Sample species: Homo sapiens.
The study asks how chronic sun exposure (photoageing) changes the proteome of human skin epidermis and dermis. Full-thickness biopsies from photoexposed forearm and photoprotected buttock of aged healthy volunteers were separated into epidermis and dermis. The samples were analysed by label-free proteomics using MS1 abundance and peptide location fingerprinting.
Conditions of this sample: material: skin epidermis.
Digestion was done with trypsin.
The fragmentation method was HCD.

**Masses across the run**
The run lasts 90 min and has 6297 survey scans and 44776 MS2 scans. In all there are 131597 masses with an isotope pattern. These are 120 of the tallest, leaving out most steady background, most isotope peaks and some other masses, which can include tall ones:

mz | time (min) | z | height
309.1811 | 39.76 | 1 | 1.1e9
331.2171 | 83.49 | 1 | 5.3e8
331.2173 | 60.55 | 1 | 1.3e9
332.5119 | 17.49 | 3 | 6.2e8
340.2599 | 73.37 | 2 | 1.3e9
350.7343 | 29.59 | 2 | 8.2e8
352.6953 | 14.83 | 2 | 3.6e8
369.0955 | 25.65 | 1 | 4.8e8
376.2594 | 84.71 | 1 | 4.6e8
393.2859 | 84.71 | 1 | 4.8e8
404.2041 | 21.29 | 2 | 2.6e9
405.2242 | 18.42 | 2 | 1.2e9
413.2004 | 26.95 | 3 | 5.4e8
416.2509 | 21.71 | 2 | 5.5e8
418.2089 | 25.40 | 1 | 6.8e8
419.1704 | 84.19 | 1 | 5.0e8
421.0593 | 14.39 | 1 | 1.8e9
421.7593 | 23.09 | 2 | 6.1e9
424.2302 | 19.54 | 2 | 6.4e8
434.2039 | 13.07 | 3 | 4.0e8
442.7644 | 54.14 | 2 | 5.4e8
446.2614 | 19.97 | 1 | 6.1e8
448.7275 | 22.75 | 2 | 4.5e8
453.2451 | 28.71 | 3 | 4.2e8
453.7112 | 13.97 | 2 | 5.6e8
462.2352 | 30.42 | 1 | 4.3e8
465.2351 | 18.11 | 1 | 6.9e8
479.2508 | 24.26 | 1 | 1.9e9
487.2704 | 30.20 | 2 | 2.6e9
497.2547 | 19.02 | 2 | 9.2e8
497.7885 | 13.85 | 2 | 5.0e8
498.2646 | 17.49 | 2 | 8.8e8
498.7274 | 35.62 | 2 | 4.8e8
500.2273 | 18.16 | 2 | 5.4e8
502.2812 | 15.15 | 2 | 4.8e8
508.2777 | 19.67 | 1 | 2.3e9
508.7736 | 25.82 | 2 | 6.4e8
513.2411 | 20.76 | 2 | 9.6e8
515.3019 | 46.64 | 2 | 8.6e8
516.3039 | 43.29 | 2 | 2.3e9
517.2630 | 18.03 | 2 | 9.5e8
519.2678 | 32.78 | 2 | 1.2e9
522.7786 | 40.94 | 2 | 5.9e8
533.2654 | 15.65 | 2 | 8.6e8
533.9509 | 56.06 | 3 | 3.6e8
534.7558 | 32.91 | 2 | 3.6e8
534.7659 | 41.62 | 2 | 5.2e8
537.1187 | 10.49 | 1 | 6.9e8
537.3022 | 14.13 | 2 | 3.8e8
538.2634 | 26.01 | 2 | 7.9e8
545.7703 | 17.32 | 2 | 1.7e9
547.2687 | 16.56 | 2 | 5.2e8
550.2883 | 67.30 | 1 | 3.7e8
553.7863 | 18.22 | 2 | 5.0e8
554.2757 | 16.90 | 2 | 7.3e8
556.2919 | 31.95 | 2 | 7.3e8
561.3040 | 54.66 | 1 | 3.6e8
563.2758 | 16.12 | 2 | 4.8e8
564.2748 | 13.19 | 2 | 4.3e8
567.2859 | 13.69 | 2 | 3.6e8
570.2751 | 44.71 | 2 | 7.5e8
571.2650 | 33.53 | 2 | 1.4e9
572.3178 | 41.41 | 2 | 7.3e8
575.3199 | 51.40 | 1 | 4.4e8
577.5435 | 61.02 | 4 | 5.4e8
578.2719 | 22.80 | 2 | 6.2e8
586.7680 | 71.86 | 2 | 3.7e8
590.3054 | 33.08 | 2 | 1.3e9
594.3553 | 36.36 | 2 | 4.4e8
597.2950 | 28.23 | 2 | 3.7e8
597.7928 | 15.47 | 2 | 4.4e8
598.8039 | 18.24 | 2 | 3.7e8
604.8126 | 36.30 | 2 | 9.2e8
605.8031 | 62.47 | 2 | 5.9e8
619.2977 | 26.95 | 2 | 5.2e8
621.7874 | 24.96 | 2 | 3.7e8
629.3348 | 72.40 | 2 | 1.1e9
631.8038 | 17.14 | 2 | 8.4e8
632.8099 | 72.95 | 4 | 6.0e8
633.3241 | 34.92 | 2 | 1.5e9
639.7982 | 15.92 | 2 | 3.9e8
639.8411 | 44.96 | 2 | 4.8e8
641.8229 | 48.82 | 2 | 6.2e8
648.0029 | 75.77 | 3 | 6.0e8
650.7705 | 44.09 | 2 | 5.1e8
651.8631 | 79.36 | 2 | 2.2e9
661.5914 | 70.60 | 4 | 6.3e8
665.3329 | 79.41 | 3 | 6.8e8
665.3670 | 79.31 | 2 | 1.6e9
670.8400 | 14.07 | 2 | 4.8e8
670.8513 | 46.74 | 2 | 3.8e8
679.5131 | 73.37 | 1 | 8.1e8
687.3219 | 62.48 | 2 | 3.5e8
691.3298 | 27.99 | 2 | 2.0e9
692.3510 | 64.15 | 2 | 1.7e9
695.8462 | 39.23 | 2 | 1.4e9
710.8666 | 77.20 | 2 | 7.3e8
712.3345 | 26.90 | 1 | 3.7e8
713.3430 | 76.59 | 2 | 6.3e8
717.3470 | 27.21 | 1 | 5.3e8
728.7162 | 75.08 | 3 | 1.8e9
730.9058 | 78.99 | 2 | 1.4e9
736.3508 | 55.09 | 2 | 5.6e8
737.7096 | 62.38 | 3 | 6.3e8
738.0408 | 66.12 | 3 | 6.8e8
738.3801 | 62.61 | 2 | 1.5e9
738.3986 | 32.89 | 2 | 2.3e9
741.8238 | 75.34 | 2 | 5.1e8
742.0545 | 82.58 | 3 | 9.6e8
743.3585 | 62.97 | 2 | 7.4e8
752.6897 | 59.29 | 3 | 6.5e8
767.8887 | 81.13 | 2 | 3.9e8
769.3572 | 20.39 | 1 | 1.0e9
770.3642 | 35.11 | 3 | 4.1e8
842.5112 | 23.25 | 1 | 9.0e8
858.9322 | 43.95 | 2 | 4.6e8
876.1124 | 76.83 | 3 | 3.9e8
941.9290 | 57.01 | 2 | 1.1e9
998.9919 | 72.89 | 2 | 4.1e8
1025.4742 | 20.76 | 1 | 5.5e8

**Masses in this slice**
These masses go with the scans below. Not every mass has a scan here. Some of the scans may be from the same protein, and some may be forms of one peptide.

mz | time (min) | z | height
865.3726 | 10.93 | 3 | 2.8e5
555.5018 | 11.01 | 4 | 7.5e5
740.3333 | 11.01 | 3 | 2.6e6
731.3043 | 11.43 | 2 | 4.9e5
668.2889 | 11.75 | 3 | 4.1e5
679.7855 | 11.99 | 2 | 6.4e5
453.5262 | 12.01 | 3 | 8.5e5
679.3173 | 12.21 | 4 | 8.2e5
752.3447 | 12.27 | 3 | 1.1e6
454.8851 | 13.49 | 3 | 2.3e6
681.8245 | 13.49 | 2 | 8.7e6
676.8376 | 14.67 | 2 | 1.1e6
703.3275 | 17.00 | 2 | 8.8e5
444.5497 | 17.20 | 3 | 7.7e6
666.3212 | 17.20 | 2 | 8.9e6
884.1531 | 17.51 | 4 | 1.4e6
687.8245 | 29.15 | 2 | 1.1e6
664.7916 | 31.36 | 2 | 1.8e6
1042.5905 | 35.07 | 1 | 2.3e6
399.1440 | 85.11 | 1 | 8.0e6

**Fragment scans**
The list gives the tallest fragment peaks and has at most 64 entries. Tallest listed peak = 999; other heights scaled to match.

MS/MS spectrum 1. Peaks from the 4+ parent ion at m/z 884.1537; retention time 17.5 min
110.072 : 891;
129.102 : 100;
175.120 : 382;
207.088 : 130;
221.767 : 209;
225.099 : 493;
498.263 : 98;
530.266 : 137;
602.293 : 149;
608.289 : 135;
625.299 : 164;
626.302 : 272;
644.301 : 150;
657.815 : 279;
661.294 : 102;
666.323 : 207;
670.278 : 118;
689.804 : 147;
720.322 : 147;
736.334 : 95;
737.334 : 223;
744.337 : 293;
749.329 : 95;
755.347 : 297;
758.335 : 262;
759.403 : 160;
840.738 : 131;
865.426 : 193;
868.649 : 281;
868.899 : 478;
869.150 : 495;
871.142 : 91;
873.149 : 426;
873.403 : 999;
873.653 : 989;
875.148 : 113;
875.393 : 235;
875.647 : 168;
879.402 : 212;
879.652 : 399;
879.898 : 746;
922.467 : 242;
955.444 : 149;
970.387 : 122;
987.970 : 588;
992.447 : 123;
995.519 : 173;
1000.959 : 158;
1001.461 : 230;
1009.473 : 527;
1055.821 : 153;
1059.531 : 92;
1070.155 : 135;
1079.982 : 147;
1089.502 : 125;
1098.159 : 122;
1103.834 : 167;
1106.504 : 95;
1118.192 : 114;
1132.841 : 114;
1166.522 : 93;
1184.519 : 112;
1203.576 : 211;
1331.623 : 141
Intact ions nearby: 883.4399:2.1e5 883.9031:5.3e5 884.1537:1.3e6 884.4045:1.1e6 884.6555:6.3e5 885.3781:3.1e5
Matched peaks: 110.07 (imm H), 175.12 (y1), 207.09 (b2-H2O), 225.10 (b2), 530.27 (y8^2+), 602.29 (y10^2+), 657.82 (y11-H2O^2+), 661.29 (b12^2+), 670.28 (b6), 689.80 (b13^2+), 749.33 (b14-H2O^2+), 758.34 (b14^2+), 759.40 (y6), 879.40 (parent-H2O^4+), 879.65 (parent-NH3^4+), 879.90 (parent-NH3^4+ 13C), 922.47 (y7), 970.39 (b9), 1000.96 (y19-NH3^2+), 1001.46 (y19-NH3^2+ 13C), 1009.47 (y19^2+), 1059.53 (y8), 1106.50 (y21^2+), 1184.52 (b11), 1203.58 (y10)
Proposed sequence: HSTSQEGQDTIHGHPGSSSGGRQ[Deamidated]GSHYEQLVDR isolated at M+1
Confidence: 90%

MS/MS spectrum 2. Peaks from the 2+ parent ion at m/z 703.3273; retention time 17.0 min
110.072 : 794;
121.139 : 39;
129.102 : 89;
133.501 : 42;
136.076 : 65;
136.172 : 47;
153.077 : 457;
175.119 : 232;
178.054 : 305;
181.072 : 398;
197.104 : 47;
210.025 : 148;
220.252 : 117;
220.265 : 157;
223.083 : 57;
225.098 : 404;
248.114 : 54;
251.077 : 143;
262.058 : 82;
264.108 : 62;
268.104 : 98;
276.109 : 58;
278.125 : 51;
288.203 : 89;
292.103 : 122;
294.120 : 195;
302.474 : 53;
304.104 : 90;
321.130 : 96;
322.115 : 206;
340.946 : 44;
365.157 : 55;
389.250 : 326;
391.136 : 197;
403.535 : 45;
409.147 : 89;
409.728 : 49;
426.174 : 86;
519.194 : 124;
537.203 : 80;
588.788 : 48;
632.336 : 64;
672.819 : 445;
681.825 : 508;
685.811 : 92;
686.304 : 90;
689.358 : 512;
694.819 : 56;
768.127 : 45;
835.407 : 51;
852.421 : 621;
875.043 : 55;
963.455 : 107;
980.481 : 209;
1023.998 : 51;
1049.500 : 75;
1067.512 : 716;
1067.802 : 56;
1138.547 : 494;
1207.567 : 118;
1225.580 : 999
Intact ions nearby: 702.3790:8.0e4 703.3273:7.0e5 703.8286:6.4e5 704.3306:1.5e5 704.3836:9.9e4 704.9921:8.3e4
Matched peaks: 110.07 (imm H), 136.08 (imm Y), 153.08 (a1), 175.12 (y1), 181.07 (b1), 268.10 (b2), 288.20 (y2), 321.13 (b3-H2O), 389.25 (y3), 426.17 (b4), 537.20 (b5-NH3), 632.34 (y5), 689.36 (y6), 694.82 (parent-NH3^2+), 852.42 (y7), 963.46 (y8-NH3), 980.48 (y8), 1049.50 (y9-H2O), 1067.51 (y9), 1138.55 (y10), 1207.57 (y11-H2O), 1225.58 (y11)
Proposed sequence: [Carbamyl]-HSASQYGQDTIR
Confidence: 90%

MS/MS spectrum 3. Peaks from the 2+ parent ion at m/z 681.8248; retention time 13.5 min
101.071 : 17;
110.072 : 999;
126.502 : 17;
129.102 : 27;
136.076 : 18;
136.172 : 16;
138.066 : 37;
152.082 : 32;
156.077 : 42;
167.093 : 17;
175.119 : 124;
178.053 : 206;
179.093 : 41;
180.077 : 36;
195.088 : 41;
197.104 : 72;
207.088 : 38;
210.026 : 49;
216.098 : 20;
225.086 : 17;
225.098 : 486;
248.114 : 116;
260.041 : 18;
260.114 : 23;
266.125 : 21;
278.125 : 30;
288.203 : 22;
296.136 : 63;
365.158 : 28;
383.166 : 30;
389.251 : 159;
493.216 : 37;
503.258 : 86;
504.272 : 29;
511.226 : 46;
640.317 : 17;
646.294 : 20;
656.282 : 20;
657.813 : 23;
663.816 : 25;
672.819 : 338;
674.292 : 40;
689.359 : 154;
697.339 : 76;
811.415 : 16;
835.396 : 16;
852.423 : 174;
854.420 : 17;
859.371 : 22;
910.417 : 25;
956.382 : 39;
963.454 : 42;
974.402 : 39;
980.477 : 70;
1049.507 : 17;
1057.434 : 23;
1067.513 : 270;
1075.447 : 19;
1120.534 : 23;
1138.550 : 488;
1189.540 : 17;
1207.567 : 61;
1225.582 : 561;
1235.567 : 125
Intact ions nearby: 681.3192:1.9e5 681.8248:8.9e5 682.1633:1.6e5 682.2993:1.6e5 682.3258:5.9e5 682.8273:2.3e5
Relative to scan 2, this peptide measures about 43.01 Da lighter. The peaks in common include that scan's y2, y3, y6, y7, y8, y9, y10 and y11. Moved by the same mass: scan 2's b2 to 225.10, b4 to 383.17.
Matched peaks: 101.07 (imm Q), 110.07 (imm H), 136.08 (imm Y), 175.12 (y1), 197.10 (a2), 207.09 (b2-H2O), 216.10 (internal SQ), 225.10 (b2), 278.13 (b3-H2O), 288.20 (y2), 296.14 (b3), 365.16 (b4-H2O), 383.17 (b4), 389.25 (y3), 493.22 (b5-H2O), 511.23 (b5), 646.29 (a6), 656.28 (b6-H2O), 672.82 (parent-H2O^2+), 674.29 (b6), 689.36 (y6), 835.40 (y7-NH3), 852.42 (y7), 859.37 (b8), 956.38 (b9-H2O), 963.45 (y8-NH3), 974.40 (b9), 980.48 (y8), 1049.51 (y9-H2O), 1057.43 (b10-H2O), 1067.51 (y9), 1075.45 (b10), 1120.53 (y10-H2O), 1138.55 (y10), 1207.57 (y11-H2O), 1225.58 (y11)
Proposed sequence: HSASQYGQDTIR
Confidence: 99%

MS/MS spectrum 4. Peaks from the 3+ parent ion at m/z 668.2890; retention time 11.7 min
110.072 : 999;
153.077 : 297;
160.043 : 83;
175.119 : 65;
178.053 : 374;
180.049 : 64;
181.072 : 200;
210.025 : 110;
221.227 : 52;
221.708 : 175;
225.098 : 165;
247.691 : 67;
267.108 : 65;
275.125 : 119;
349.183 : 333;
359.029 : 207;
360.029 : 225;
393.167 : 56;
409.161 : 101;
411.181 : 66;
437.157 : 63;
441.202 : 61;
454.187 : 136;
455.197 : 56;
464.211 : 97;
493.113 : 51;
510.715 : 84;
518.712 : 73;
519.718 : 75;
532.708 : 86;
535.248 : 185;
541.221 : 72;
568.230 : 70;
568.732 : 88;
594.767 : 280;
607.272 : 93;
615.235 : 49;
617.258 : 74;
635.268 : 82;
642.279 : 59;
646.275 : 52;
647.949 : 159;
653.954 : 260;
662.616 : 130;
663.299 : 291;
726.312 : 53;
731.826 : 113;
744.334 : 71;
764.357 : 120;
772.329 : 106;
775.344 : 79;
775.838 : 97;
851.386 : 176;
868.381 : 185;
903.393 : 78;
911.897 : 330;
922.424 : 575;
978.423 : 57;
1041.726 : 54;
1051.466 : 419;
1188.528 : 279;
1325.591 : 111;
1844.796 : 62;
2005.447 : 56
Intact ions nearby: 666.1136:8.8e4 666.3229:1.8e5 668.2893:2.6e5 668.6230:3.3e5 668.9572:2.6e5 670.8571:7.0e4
Matched peaks: 110.07 (imm H), 153.08 (a1), 175.12 (y1), 181.07 (b1), 225.10 (internal SH), 267.11 (internal HE), 275.13 (internal HH), 349.18 (y3), 393.17 (internal WSH-H2O), 411.18 (internal WSH), 454.19 (b3), 464.21 (y4), 535.25 (y5), 541.22 (b4), 594.77 (y11^2+), 646.28 (y6-NH3), 662.62 (parent-NH3^3+), 731.83 (y13^2+), 764.36 (y7), 775.34 (y14^2+), 851.39 (y8), 868.38 (y15^2+), 903.39 (y16-NH3^2+), 911.90 (y16^2+), 922.42 (y9), 1051.47 (y10), 1188.53 (y11), 1325.59 (y12)
Proposed sequence: [Carbamyl]-HSWSHHHEASTQADSSR
Confidence: 90%

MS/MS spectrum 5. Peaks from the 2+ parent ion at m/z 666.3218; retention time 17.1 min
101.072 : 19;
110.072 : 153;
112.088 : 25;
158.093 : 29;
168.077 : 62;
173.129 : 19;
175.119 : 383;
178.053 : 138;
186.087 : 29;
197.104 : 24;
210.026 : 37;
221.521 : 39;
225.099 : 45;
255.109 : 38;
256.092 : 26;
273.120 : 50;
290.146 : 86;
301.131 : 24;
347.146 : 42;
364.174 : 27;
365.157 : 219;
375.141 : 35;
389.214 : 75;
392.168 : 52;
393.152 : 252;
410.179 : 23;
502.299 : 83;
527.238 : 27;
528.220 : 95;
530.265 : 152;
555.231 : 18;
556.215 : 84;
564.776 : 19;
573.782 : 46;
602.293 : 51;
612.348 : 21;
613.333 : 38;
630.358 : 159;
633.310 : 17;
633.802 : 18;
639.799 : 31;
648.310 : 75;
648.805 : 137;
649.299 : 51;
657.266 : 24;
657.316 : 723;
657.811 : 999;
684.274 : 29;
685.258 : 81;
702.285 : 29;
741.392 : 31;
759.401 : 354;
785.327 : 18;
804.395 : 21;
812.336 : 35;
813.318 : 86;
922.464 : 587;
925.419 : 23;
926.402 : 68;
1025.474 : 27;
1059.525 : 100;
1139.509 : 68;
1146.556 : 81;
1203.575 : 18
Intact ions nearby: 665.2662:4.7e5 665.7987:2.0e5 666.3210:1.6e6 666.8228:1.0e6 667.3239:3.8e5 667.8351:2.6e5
Matched peaks: 101.07 (a1), 110.07 (imm H), 112.09 (imm R-NH3), 158.09 (a2), 168.08 (b2-H2O), 175.12 (y1), 186.09 (b2), 197.10 (internal SH-CO), 225.10 (internal SH), 255.11 (b3-H2O), 256.09 (b3-NH3), 273.12 (b3), 290.15 (y2), 301.13 (internal HY), 389.21 (y3), 392.17 (b4-H2O), 393.15 (b4-NH3), 410.18 (b4), 502.30 (y4), 530.27 (y8^2+), 555.23 (b5-H2O), 556.22 (b5-NH3), 564.78 (y9-H2O^2+), 573.78 (y9^2+), 602.29 (y10^2+), 612.35 (y5-H2O), 613.33 (y5-NH3), 630.36 (y5), 657.32 (parent-H2O^2+), 657.81 (parent-NH3^2+), 684.27 (b6-H2O), 685.26 (b6-NH3), 702.29 (b6), 741.39 (y6-H2O), 759.40 (y6), 812.34 (b7-H2O), 813.32 (b7-NH3), 922.46 (y7), 925.42 (b8-H2O), 926.40 (b8-NH3), 1025.47 (b9-NH3), 1059.53 (y8), 1139.51 (b10-H2O), 1146.56 (y9), 1203.58 (y10)
Proposed sequence: QGSHYEQLVDR
Confidence: 99%

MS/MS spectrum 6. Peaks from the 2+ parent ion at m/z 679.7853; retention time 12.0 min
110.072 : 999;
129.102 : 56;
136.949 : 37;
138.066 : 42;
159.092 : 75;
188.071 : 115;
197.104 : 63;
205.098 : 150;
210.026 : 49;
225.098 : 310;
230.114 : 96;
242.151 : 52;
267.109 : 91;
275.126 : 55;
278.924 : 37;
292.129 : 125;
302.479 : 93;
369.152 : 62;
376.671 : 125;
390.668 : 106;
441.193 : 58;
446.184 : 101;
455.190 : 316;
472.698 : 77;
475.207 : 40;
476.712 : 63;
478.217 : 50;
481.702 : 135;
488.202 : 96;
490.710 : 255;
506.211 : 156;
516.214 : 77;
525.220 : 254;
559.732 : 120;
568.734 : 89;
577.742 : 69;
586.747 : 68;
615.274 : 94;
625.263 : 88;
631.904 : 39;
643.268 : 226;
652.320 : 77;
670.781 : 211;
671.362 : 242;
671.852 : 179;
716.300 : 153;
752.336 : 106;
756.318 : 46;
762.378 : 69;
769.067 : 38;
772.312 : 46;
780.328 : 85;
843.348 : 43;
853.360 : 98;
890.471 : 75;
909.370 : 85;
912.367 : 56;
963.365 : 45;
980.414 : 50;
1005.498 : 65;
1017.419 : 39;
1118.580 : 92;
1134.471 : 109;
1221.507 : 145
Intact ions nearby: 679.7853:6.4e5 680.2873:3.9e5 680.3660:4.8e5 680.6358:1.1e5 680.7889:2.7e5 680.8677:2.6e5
Matched peaks: 110.07 (imm H), 159.09 (imm W), 197.10 (a2), 205.10 (y1), 225.10 (b2), 267.11 (internal HE), 275.13 (internal HH), 292.13 (y2), 369.15 (b4), 390.67 (b7^2+), 446.18 (b8-H2O^2+), 455.19 (b8^2+), 475.21 (internal HHEA), 478.22 (a5), 481.70 (b9-H2O^2+), 488.20 (b5-H2O), 490.71 (b9^2+), 506.21 (b5), 525.22 (b10-H2O^2+), 568.73 (b11-H2O^2+), 577.74 (b11^2+), 615.27 (a6), 625.26 (b6-H2O), 643.27 (b6), 670.78 (parent-H2O^2+), 716.30 (y6), 752.34 (a7), 780.33 (b7), 853.36 (y7), 909.37 (b8), 980.41 (b9), 1134.47 (y10), 1221.51 (y11)
Proposed sequence: HSGSHHHEASSW
Confidence: 99%

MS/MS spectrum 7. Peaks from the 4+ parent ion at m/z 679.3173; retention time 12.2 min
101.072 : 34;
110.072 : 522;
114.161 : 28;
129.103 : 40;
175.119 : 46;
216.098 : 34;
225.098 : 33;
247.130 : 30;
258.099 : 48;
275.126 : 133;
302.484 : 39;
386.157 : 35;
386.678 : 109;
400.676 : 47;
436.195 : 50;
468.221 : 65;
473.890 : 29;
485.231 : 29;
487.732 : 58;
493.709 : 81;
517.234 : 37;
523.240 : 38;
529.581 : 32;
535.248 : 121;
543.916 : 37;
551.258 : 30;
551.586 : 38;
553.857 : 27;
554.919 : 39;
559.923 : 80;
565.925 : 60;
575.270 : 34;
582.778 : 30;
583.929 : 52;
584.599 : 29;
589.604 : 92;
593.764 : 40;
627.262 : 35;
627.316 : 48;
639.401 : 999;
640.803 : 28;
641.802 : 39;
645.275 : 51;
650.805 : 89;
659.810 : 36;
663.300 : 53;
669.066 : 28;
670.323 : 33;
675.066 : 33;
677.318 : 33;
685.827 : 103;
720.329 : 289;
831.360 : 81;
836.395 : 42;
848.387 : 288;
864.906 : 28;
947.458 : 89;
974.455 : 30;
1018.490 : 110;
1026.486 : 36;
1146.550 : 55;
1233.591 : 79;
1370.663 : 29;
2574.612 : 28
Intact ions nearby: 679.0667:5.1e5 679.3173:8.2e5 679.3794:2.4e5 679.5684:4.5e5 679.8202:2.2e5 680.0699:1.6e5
Matched peaks: 101.07 (imm Q), 110.07 (imm H), 175.12 (y1), 216.10 (y4-NH3^2+), 225.10 (internal HS), 247.13 (a2), 275.13 (b2), 386.16 (b3-H2O), 400.68 (b7^2+), 436.20 (b8^2+), 493.71 (b9^2+), 517.23 (y5-H2O), 535.25 (y5), 593.76 (b11^2+), 645.28 (b6-H2O), 663.30 (y6), 677.32 (y13-NH3^2+), 685.83 (y13^2+), 720.33 (y7), 831.36 (y8-NH3), 848.39 (y8), 947.46 (y9), 1018.49 (y10), 1146.55 (y11), 1233.59 (y12)
Proposed sequence: HHEASTHADISRHSQAVQGQSEGSR isolated at M+2
Confidence: 80%
Next best: HHEASTHADISRHSQ[Deamidated]AVQGQSEGSR isolated at M+1 (confidence 10%)
Either deamidation, or the instrument picked a heavier isotope.

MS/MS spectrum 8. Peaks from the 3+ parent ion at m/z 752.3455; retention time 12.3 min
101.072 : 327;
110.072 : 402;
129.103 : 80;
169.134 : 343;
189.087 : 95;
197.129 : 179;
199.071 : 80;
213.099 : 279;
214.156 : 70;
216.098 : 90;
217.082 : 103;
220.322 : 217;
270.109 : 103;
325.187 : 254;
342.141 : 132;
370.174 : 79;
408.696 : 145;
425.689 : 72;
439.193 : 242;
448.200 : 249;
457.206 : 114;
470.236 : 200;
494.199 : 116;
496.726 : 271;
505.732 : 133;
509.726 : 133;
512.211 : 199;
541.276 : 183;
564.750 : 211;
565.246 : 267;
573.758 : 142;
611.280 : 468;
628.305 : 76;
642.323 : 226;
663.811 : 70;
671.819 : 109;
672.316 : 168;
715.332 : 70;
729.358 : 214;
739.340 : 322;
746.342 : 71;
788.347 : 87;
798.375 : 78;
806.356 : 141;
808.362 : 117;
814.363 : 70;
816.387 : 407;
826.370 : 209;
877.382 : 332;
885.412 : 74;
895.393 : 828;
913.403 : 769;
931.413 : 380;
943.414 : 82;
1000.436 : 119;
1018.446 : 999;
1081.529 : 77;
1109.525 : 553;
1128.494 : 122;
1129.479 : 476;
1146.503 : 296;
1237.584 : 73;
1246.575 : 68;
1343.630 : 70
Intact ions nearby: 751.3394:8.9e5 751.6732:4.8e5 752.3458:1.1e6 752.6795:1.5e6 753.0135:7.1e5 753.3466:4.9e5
Matched peaks: 101.07 (imm Q), 110.07 (imm H), 169.13 (internal PV-CO), 189.09 (a2), 197.13 (internal PV), 199.07 (b2-H2O), 213.10 (y2), 216.10 (internal QS), 217.08 (b2), 270.11 (b3-H2O), 325.19 (internal PVQ), 342.14 (y3), 370.17 (b7^2+), 408.70 (y8^2+), 448.20 (b9-H2O^2+), 457.21 (b9^2+), 470.24 (y4), 494.20 (b5-H2O), 496.73 (b10-H2O^2+), 505.73 (b10^2+), 509.73 (y10^2+), 512.21 (b5), 541.28 (y5), 564.75 (y11-H2O^2+), 565.25 (y11-NH3^2+), 573.76 (y11^2+), 611.28 (b6), 642.32 (y6), 671.82 (y13^2+), 672.32 (y13^2+ 13C), 715.33 (y14^2+), 729.36 (y7), 739.34 (b7), 746.34 (parent-H2O^3+), 798.38 (y8-H2O), 808.36 (b8-H2O), 814.36 (y16-NH3^2+), 816.39 (y8), 826.37 (b8), 885.41 (a9), 895.39 (b9-H2O), 913.40 (b9), 931.41 (y9), 1000.44 (y10-H2O), 1018.45 (y10), 1081.53 (a11), 1109.53 (b11), 1128.49 (y11-H2O), 1129.48 (y11-NH3), 1146.50 (y11), 1237.58 (b12)
Proposed sequence: DTASHVQSSPVQSDSSTAKEHG
Confidence: 99%

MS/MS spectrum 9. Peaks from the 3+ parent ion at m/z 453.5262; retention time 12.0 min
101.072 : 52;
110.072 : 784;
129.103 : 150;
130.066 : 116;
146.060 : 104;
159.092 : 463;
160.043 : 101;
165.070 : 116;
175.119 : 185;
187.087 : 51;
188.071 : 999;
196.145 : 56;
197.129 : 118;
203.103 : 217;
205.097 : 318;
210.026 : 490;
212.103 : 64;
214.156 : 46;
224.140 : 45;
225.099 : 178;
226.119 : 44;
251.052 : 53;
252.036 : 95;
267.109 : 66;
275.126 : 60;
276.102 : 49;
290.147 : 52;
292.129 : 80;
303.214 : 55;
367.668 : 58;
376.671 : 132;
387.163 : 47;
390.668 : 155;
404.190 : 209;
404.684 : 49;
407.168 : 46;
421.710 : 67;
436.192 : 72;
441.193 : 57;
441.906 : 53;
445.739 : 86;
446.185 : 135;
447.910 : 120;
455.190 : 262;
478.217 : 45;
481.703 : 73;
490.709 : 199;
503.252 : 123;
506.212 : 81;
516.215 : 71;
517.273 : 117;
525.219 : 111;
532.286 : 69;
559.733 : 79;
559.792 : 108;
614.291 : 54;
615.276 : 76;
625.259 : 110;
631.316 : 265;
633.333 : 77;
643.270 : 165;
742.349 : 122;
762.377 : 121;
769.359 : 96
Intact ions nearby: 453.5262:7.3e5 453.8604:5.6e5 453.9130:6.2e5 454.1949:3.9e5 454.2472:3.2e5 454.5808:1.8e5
The same neutral mass as scan 6, at another charge and at about the same time. Recurring here: scan 6's b2, b5, b6, b7^2+, b8^2+, b9^2+, y1 and y2.
Matched peaks: 110.07 (imm H), 159.09 (imm W), 187.09 (y1-H2O), 205.10 (y1), 225.10 (b2), 292.13 (y2), 390.67 (b7^2+), 446.19 (b8-H2O^2+), 455.19 (b8^2+), 478.22 (a5), 481.70 (b9-H2O^2+), 490.71 (b9^2+), 506.21 (b5), 525.22 (b10-H2O^2+), 615.28 (a6), 625.26 (b6-H2O), 643.27 (b6)
Proposed sequence: HSGSHHHEASSW
Confidence: 99%

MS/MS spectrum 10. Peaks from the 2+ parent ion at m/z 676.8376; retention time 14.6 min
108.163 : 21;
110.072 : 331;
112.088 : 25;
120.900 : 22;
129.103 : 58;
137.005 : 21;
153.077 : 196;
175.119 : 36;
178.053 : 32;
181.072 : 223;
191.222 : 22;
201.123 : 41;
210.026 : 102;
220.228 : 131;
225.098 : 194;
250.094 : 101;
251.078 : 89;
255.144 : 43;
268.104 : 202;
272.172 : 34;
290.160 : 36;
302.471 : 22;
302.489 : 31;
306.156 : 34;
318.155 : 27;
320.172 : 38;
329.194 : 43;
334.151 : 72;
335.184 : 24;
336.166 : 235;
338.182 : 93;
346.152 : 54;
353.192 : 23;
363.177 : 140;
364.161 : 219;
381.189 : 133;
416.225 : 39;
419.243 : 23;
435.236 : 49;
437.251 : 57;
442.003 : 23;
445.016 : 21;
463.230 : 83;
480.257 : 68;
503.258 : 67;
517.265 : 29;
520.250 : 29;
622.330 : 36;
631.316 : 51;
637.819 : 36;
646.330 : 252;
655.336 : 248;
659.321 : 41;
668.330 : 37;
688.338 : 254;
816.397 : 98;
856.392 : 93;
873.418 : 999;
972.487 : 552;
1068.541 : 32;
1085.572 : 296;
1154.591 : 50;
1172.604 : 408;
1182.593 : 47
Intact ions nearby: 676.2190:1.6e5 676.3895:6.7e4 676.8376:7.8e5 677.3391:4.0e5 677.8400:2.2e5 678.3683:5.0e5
Matched peaks: 110.07 (imm H), 112.09 (imm R-NH3), 153.08 (a1), 175.12 (y1), 181.07 (b1), 201.12 (internal SL), 250.09 (b2-H2O), 255.14 (y2-NH3), 268.10 (b2), 272.17 (y2), 329.19 (y3), 353.19 (a3), 363.18 (b3-H2O), 381.19 (b3), 416.23 (y4), 480.26 (b4), 503.26 (y5), 631.32 (y6), 668.33 (parent-NH3^2+), 688.34 (y7), 816.40 (y8), 856.39 (y9-NH3), 873.42 (y9), 972.49 (y10), 1068.54 (y11-NH3), 1085.57 (y11), 1154.59 (y12-H2O), 1172.60 (y12)
Proposed sequence: [Carbamyl]-HSLVGQGQSSGPR
Confidence: 90%

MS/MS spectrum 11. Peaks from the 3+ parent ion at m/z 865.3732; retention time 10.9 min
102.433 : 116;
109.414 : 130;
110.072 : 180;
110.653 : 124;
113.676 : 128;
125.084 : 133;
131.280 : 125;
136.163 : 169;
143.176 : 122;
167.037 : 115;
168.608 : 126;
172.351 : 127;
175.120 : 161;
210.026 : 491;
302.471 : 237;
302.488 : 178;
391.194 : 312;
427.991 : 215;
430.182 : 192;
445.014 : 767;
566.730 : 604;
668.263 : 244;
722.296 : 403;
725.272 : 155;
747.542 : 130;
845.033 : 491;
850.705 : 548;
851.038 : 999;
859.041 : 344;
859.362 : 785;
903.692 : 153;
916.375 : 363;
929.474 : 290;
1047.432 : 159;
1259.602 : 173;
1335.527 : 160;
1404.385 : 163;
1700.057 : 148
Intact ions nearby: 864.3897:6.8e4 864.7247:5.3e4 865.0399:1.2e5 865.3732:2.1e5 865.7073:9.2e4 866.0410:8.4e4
Matched peaks: 110.07 (imm H), 175.12 (y1), 391.19 (y3), 430.18 (y7^2+), 566.73 (y10^2+), 722.30 (y6), 725.27 (y13^2+), 859.04 (parent-H2O^3+), 859.36 (y7), 916.38 (y8), 1259.60 (b12)
Proposed sequence: TSRPRGSSVSQ[Deamidated]DSDSEGHSEDSER isolated at M+1
Confidence: 90%

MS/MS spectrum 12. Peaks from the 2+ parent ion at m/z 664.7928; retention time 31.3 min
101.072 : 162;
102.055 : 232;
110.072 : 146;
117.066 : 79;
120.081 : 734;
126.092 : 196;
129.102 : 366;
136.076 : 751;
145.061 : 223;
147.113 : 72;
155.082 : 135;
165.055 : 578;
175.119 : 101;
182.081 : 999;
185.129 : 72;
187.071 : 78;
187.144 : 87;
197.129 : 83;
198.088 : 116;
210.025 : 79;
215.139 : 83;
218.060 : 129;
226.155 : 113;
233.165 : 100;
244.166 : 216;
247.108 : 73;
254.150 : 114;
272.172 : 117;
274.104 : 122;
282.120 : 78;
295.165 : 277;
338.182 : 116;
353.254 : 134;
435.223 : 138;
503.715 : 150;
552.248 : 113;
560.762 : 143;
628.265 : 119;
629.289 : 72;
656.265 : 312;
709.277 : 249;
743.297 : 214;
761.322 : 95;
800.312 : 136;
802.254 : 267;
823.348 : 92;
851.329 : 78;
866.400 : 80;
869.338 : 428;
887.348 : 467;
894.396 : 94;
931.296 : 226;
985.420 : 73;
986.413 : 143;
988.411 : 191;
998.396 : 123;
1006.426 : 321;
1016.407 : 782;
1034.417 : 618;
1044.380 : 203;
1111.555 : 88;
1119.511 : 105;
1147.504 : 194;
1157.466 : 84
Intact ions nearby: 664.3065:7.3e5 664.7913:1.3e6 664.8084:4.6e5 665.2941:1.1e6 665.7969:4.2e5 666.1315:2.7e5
Matched peaks: 102.06 (imm E), 110.07 (imm H), 117.07 (a2), 120.08 (imm F), 136.08 (imm Y), 145.06 (b2), 182.08 (y1), 187.07 (internal GE), 274.10 (b3), 282.12 (internal SGH), 295.17 (y2), 628.27 (a7), 656.27 (b7), 743.30 (b8), 800.31 (b9), 869.34 (b10-H2O), 887.35 (b10), 1006.43 (a11), 1016.41 (b11-H2O), 1034.42 (b11), 1119.51 (a12), 1147.50 (b12)
Proposed sequence: SGETSGHSGSFLY
Confidence: 99%

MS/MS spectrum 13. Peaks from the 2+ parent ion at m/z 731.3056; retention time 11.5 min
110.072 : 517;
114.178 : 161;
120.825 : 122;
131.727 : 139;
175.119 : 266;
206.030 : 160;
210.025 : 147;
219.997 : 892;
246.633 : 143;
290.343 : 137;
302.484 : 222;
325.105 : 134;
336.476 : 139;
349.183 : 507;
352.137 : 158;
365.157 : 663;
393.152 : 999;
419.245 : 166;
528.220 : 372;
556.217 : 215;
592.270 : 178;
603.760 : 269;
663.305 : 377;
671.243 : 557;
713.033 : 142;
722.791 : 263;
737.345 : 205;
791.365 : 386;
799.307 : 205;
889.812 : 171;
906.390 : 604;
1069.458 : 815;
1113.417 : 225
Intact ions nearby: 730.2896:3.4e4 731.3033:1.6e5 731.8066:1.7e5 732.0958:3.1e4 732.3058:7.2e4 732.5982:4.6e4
Matched peaks: 110.07 (imm H), 175.12 (y1), 349.18 (y3), 365.16 (a4), 393.15 (b4), 528.22 (a5), 556.22 (b5), 592.27 (y5), 603.76 (y10^2+), 663.31 (y6), 671.24 (b6), 722.79 (parent-NH3^2+), 791.37 (y7), 799.31 (b7), 906.39 (y8), 1069.46 (y9), 1113.42 (b10)
Proposed sequence: [Gln->pyro-Glu]-QGSHYDQAQDSSR
Confidence: 99%

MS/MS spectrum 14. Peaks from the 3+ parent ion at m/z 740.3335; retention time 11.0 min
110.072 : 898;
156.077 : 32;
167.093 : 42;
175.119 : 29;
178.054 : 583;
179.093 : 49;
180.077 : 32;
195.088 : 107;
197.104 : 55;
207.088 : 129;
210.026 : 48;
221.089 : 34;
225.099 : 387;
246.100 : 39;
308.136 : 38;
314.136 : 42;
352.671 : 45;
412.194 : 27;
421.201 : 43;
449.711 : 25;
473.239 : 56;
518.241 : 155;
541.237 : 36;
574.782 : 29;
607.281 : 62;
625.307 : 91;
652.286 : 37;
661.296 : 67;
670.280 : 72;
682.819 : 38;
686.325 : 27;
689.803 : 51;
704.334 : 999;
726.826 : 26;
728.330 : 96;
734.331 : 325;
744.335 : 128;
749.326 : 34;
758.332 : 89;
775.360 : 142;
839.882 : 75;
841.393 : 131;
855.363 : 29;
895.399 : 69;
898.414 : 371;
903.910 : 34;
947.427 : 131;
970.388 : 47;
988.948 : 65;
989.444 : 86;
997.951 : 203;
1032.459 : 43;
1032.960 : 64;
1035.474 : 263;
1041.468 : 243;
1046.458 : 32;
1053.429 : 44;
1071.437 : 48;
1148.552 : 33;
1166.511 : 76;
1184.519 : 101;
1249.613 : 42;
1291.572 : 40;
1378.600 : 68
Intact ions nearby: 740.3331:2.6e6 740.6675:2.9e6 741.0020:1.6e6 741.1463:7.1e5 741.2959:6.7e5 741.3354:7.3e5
Matched peaks: 110.07 (imm H), 167.09 (internal HG-CO), 175.12 (y1), 195.09 (internal HG), 197.10 (a2), 207.09 (b2-H2O), 225.10 (b2), 308.14 (b3-H2O), 352.67 (y8^2+), 412.19 (y9-H2O^2+), 421.20 (y9^2+), 449.71 (y10^2+), 518.24 (y11^2+), 541.24 (b5), 574.78 (y12^2+), 607.28 (y7), 625.31 (y13^2+), 652.29 (b12-H2O^2+), 661.30 (b12^2+), 670.28 (b6), 682.82 (y14^2+), 686.33 (y8-H2O), 689.80 (b13^2+), 704.33 (y8), 734.33 (parent-H2O^3+), 749.33 (b14-H2O^2+), 758.33 (b14^2+), 775.36 (y16^2+), 839.88 (y17^2+), 841.39 (y9), 855.36 (b8), 895.40 (y18-NH3^2+), 898.41 (y10), 903.91 (y18^2+), 947.43 (y19^2+), 970.39 (b9), 988.95 (y20-H2O^2+), 989.44 (y20-NH3^2+), 997.95 (y20^2+), 1032.46 (y21-H2O^2+), 1032.96 (y21-NH3^2+), 1035.47 (y11), 1041.47 (y21^2+), 1053.43 (b10-H2O), 1071.44 (b10), 1148.55 (y12), 1166.51 (b11-H2O), 1184.52 (b11), 1249.61 (y13), 1378.60 (b13)
Proposed sequence: HSTSQEGQDTIHGHPGSSSGGR
Confidence: 99%

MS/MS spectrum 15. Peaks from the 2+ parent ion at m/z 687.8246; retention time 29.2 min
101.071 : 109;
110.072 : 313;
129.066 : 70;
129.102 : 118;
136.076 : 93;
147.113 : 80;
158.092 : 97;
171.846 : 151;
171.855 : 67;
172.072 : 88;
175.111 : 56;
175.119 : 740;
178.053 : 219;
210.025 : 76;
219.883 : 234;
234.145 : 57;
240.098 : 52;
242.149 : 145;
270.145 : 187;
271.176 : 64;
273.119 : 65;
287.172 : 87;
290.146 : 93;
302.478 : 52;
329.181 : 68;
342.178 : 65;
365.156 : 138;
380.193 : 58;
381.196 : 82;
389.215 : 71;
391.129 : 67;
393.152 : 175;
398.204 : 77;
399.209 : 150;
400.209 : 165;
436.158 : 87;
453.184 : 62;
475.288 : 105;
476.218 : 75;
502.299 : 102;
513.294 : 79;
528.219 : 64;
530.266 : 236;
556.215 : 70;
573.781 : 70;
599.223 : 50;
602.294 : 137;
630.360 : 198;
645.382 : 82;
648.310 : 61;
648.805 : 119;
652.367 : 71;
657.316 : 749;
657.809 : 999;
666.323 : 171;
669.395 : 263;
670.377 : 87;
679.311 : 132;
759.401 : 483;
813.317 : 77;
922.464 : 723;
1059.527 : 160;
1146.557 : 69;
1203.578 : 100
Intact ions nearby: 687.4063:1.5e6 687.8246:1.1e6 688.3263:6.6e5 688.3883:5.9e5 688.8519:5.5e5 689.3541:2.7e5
Relative to scan 5, the neutral mass is about 43.01 Da heavier. Recurring here: scan 5's y6, y7, y8, y8^2+, y9, y9^2+, y10 and y10^2+. Moved by the same mass: scan 5's b4 to 453.18.
Matched peaks: 101.07 (imm Q), 110.07 (imm H), 136.08 (imm Y), 158.09 (y1-NH3), 172.07 (b1), 175.12 (y1), 242.15 (internal QL), 273.12 (y2-NH3), 290.15 (y2), 389.22 (y3), 436.16 (b4-NH3), 453.18 (b4), 502.30 (y4), 530.27 (y8^2+), 573.78 (y9^2+), 599.22 (b5-NH3), 602.29 (y10^2+), 630.36 (y5), 679.31 (parent-NH3^2+), 759.40 (y6), 922.46 (y7), 1059.53 (y8), 1146.56 (y9), 1203.58 (y10)
Proposed sequence: [Carbamyl]-QGSHYEQLVDR
Confidence: 85%
Next best: something else (confidence 15%)

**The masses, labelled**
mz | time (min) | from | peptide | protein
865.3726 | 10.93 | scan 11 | TSRPRGSSVSQ[Deamidated]DSDSEGHSEDSER isolated at M+1 | FLG
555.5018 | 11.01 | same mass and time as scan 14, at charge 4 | HSTSQEGQDTIHGHPGSSSGGR | FLG
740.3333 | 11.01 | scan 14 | HSTSQEGQDTIHGHPGSSSGGR | FLG
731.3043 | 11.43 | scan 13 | [Gln->pyro-Glu]-QGSHYDQAQDSSR | FLG
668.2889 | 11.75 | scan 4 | [Carbamyl]-HSWSHHHEASTQADSSR | FLG
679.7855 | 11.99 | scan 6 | HSGSHHHEASSW | FLG
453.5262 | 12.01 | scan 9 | HSGSHHHEASSW | FLG
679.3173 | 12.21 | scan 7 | HHEASTHADISRHSQAVQGQSEGSR isolated at M+2 (uncertain) | FLG
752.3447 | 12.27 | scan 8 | DTASHVQSSPVQSDSSTAKEHG | FLG
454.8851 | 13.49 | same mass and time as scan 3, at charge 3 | HSASQYGQDTIR | FLG
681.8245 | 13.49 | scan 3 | HSASQYGQDTIR | FLG
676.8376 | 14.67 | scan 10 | [Carbamyl]-HSLVGQGQSSGPR | FLG
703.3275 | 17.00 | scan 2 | [Carbamyl]-HSASQYGQDTIR | FLG
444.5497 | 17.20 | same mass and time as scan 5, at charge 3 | QGSHYEQLVDR | FLG
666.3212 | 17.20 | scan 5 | QGSHYEQLVDR | FLG
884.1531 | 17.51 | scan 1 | HSTSQEGQDTIHGHPGSSSGGRQ[Deamidated]GSHYEQLVDR isolated at M+1 | FLG
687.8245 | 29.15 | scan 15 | [Carbamyl]-QGSHYEQLVDR | FLG
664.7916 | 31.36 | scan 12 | SGETSGHSGSFLY | FLG
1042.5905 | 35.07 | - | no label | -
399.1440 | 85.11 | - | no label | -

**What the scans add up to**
- Scans 1, 2, 3, 4, 5, 6, 7, 8, 9, 10, 11, 12, 13, 14 and 15: 12 peptides of Filaggrin (FLG, P20930). These scans cover residues 2115-2127, 2205-2216, 2222-2258, 2452-2484, 2728-2740, 2858-2882, 3100-3111, 3501-3517 and 3908-3929 of its 4061 residues.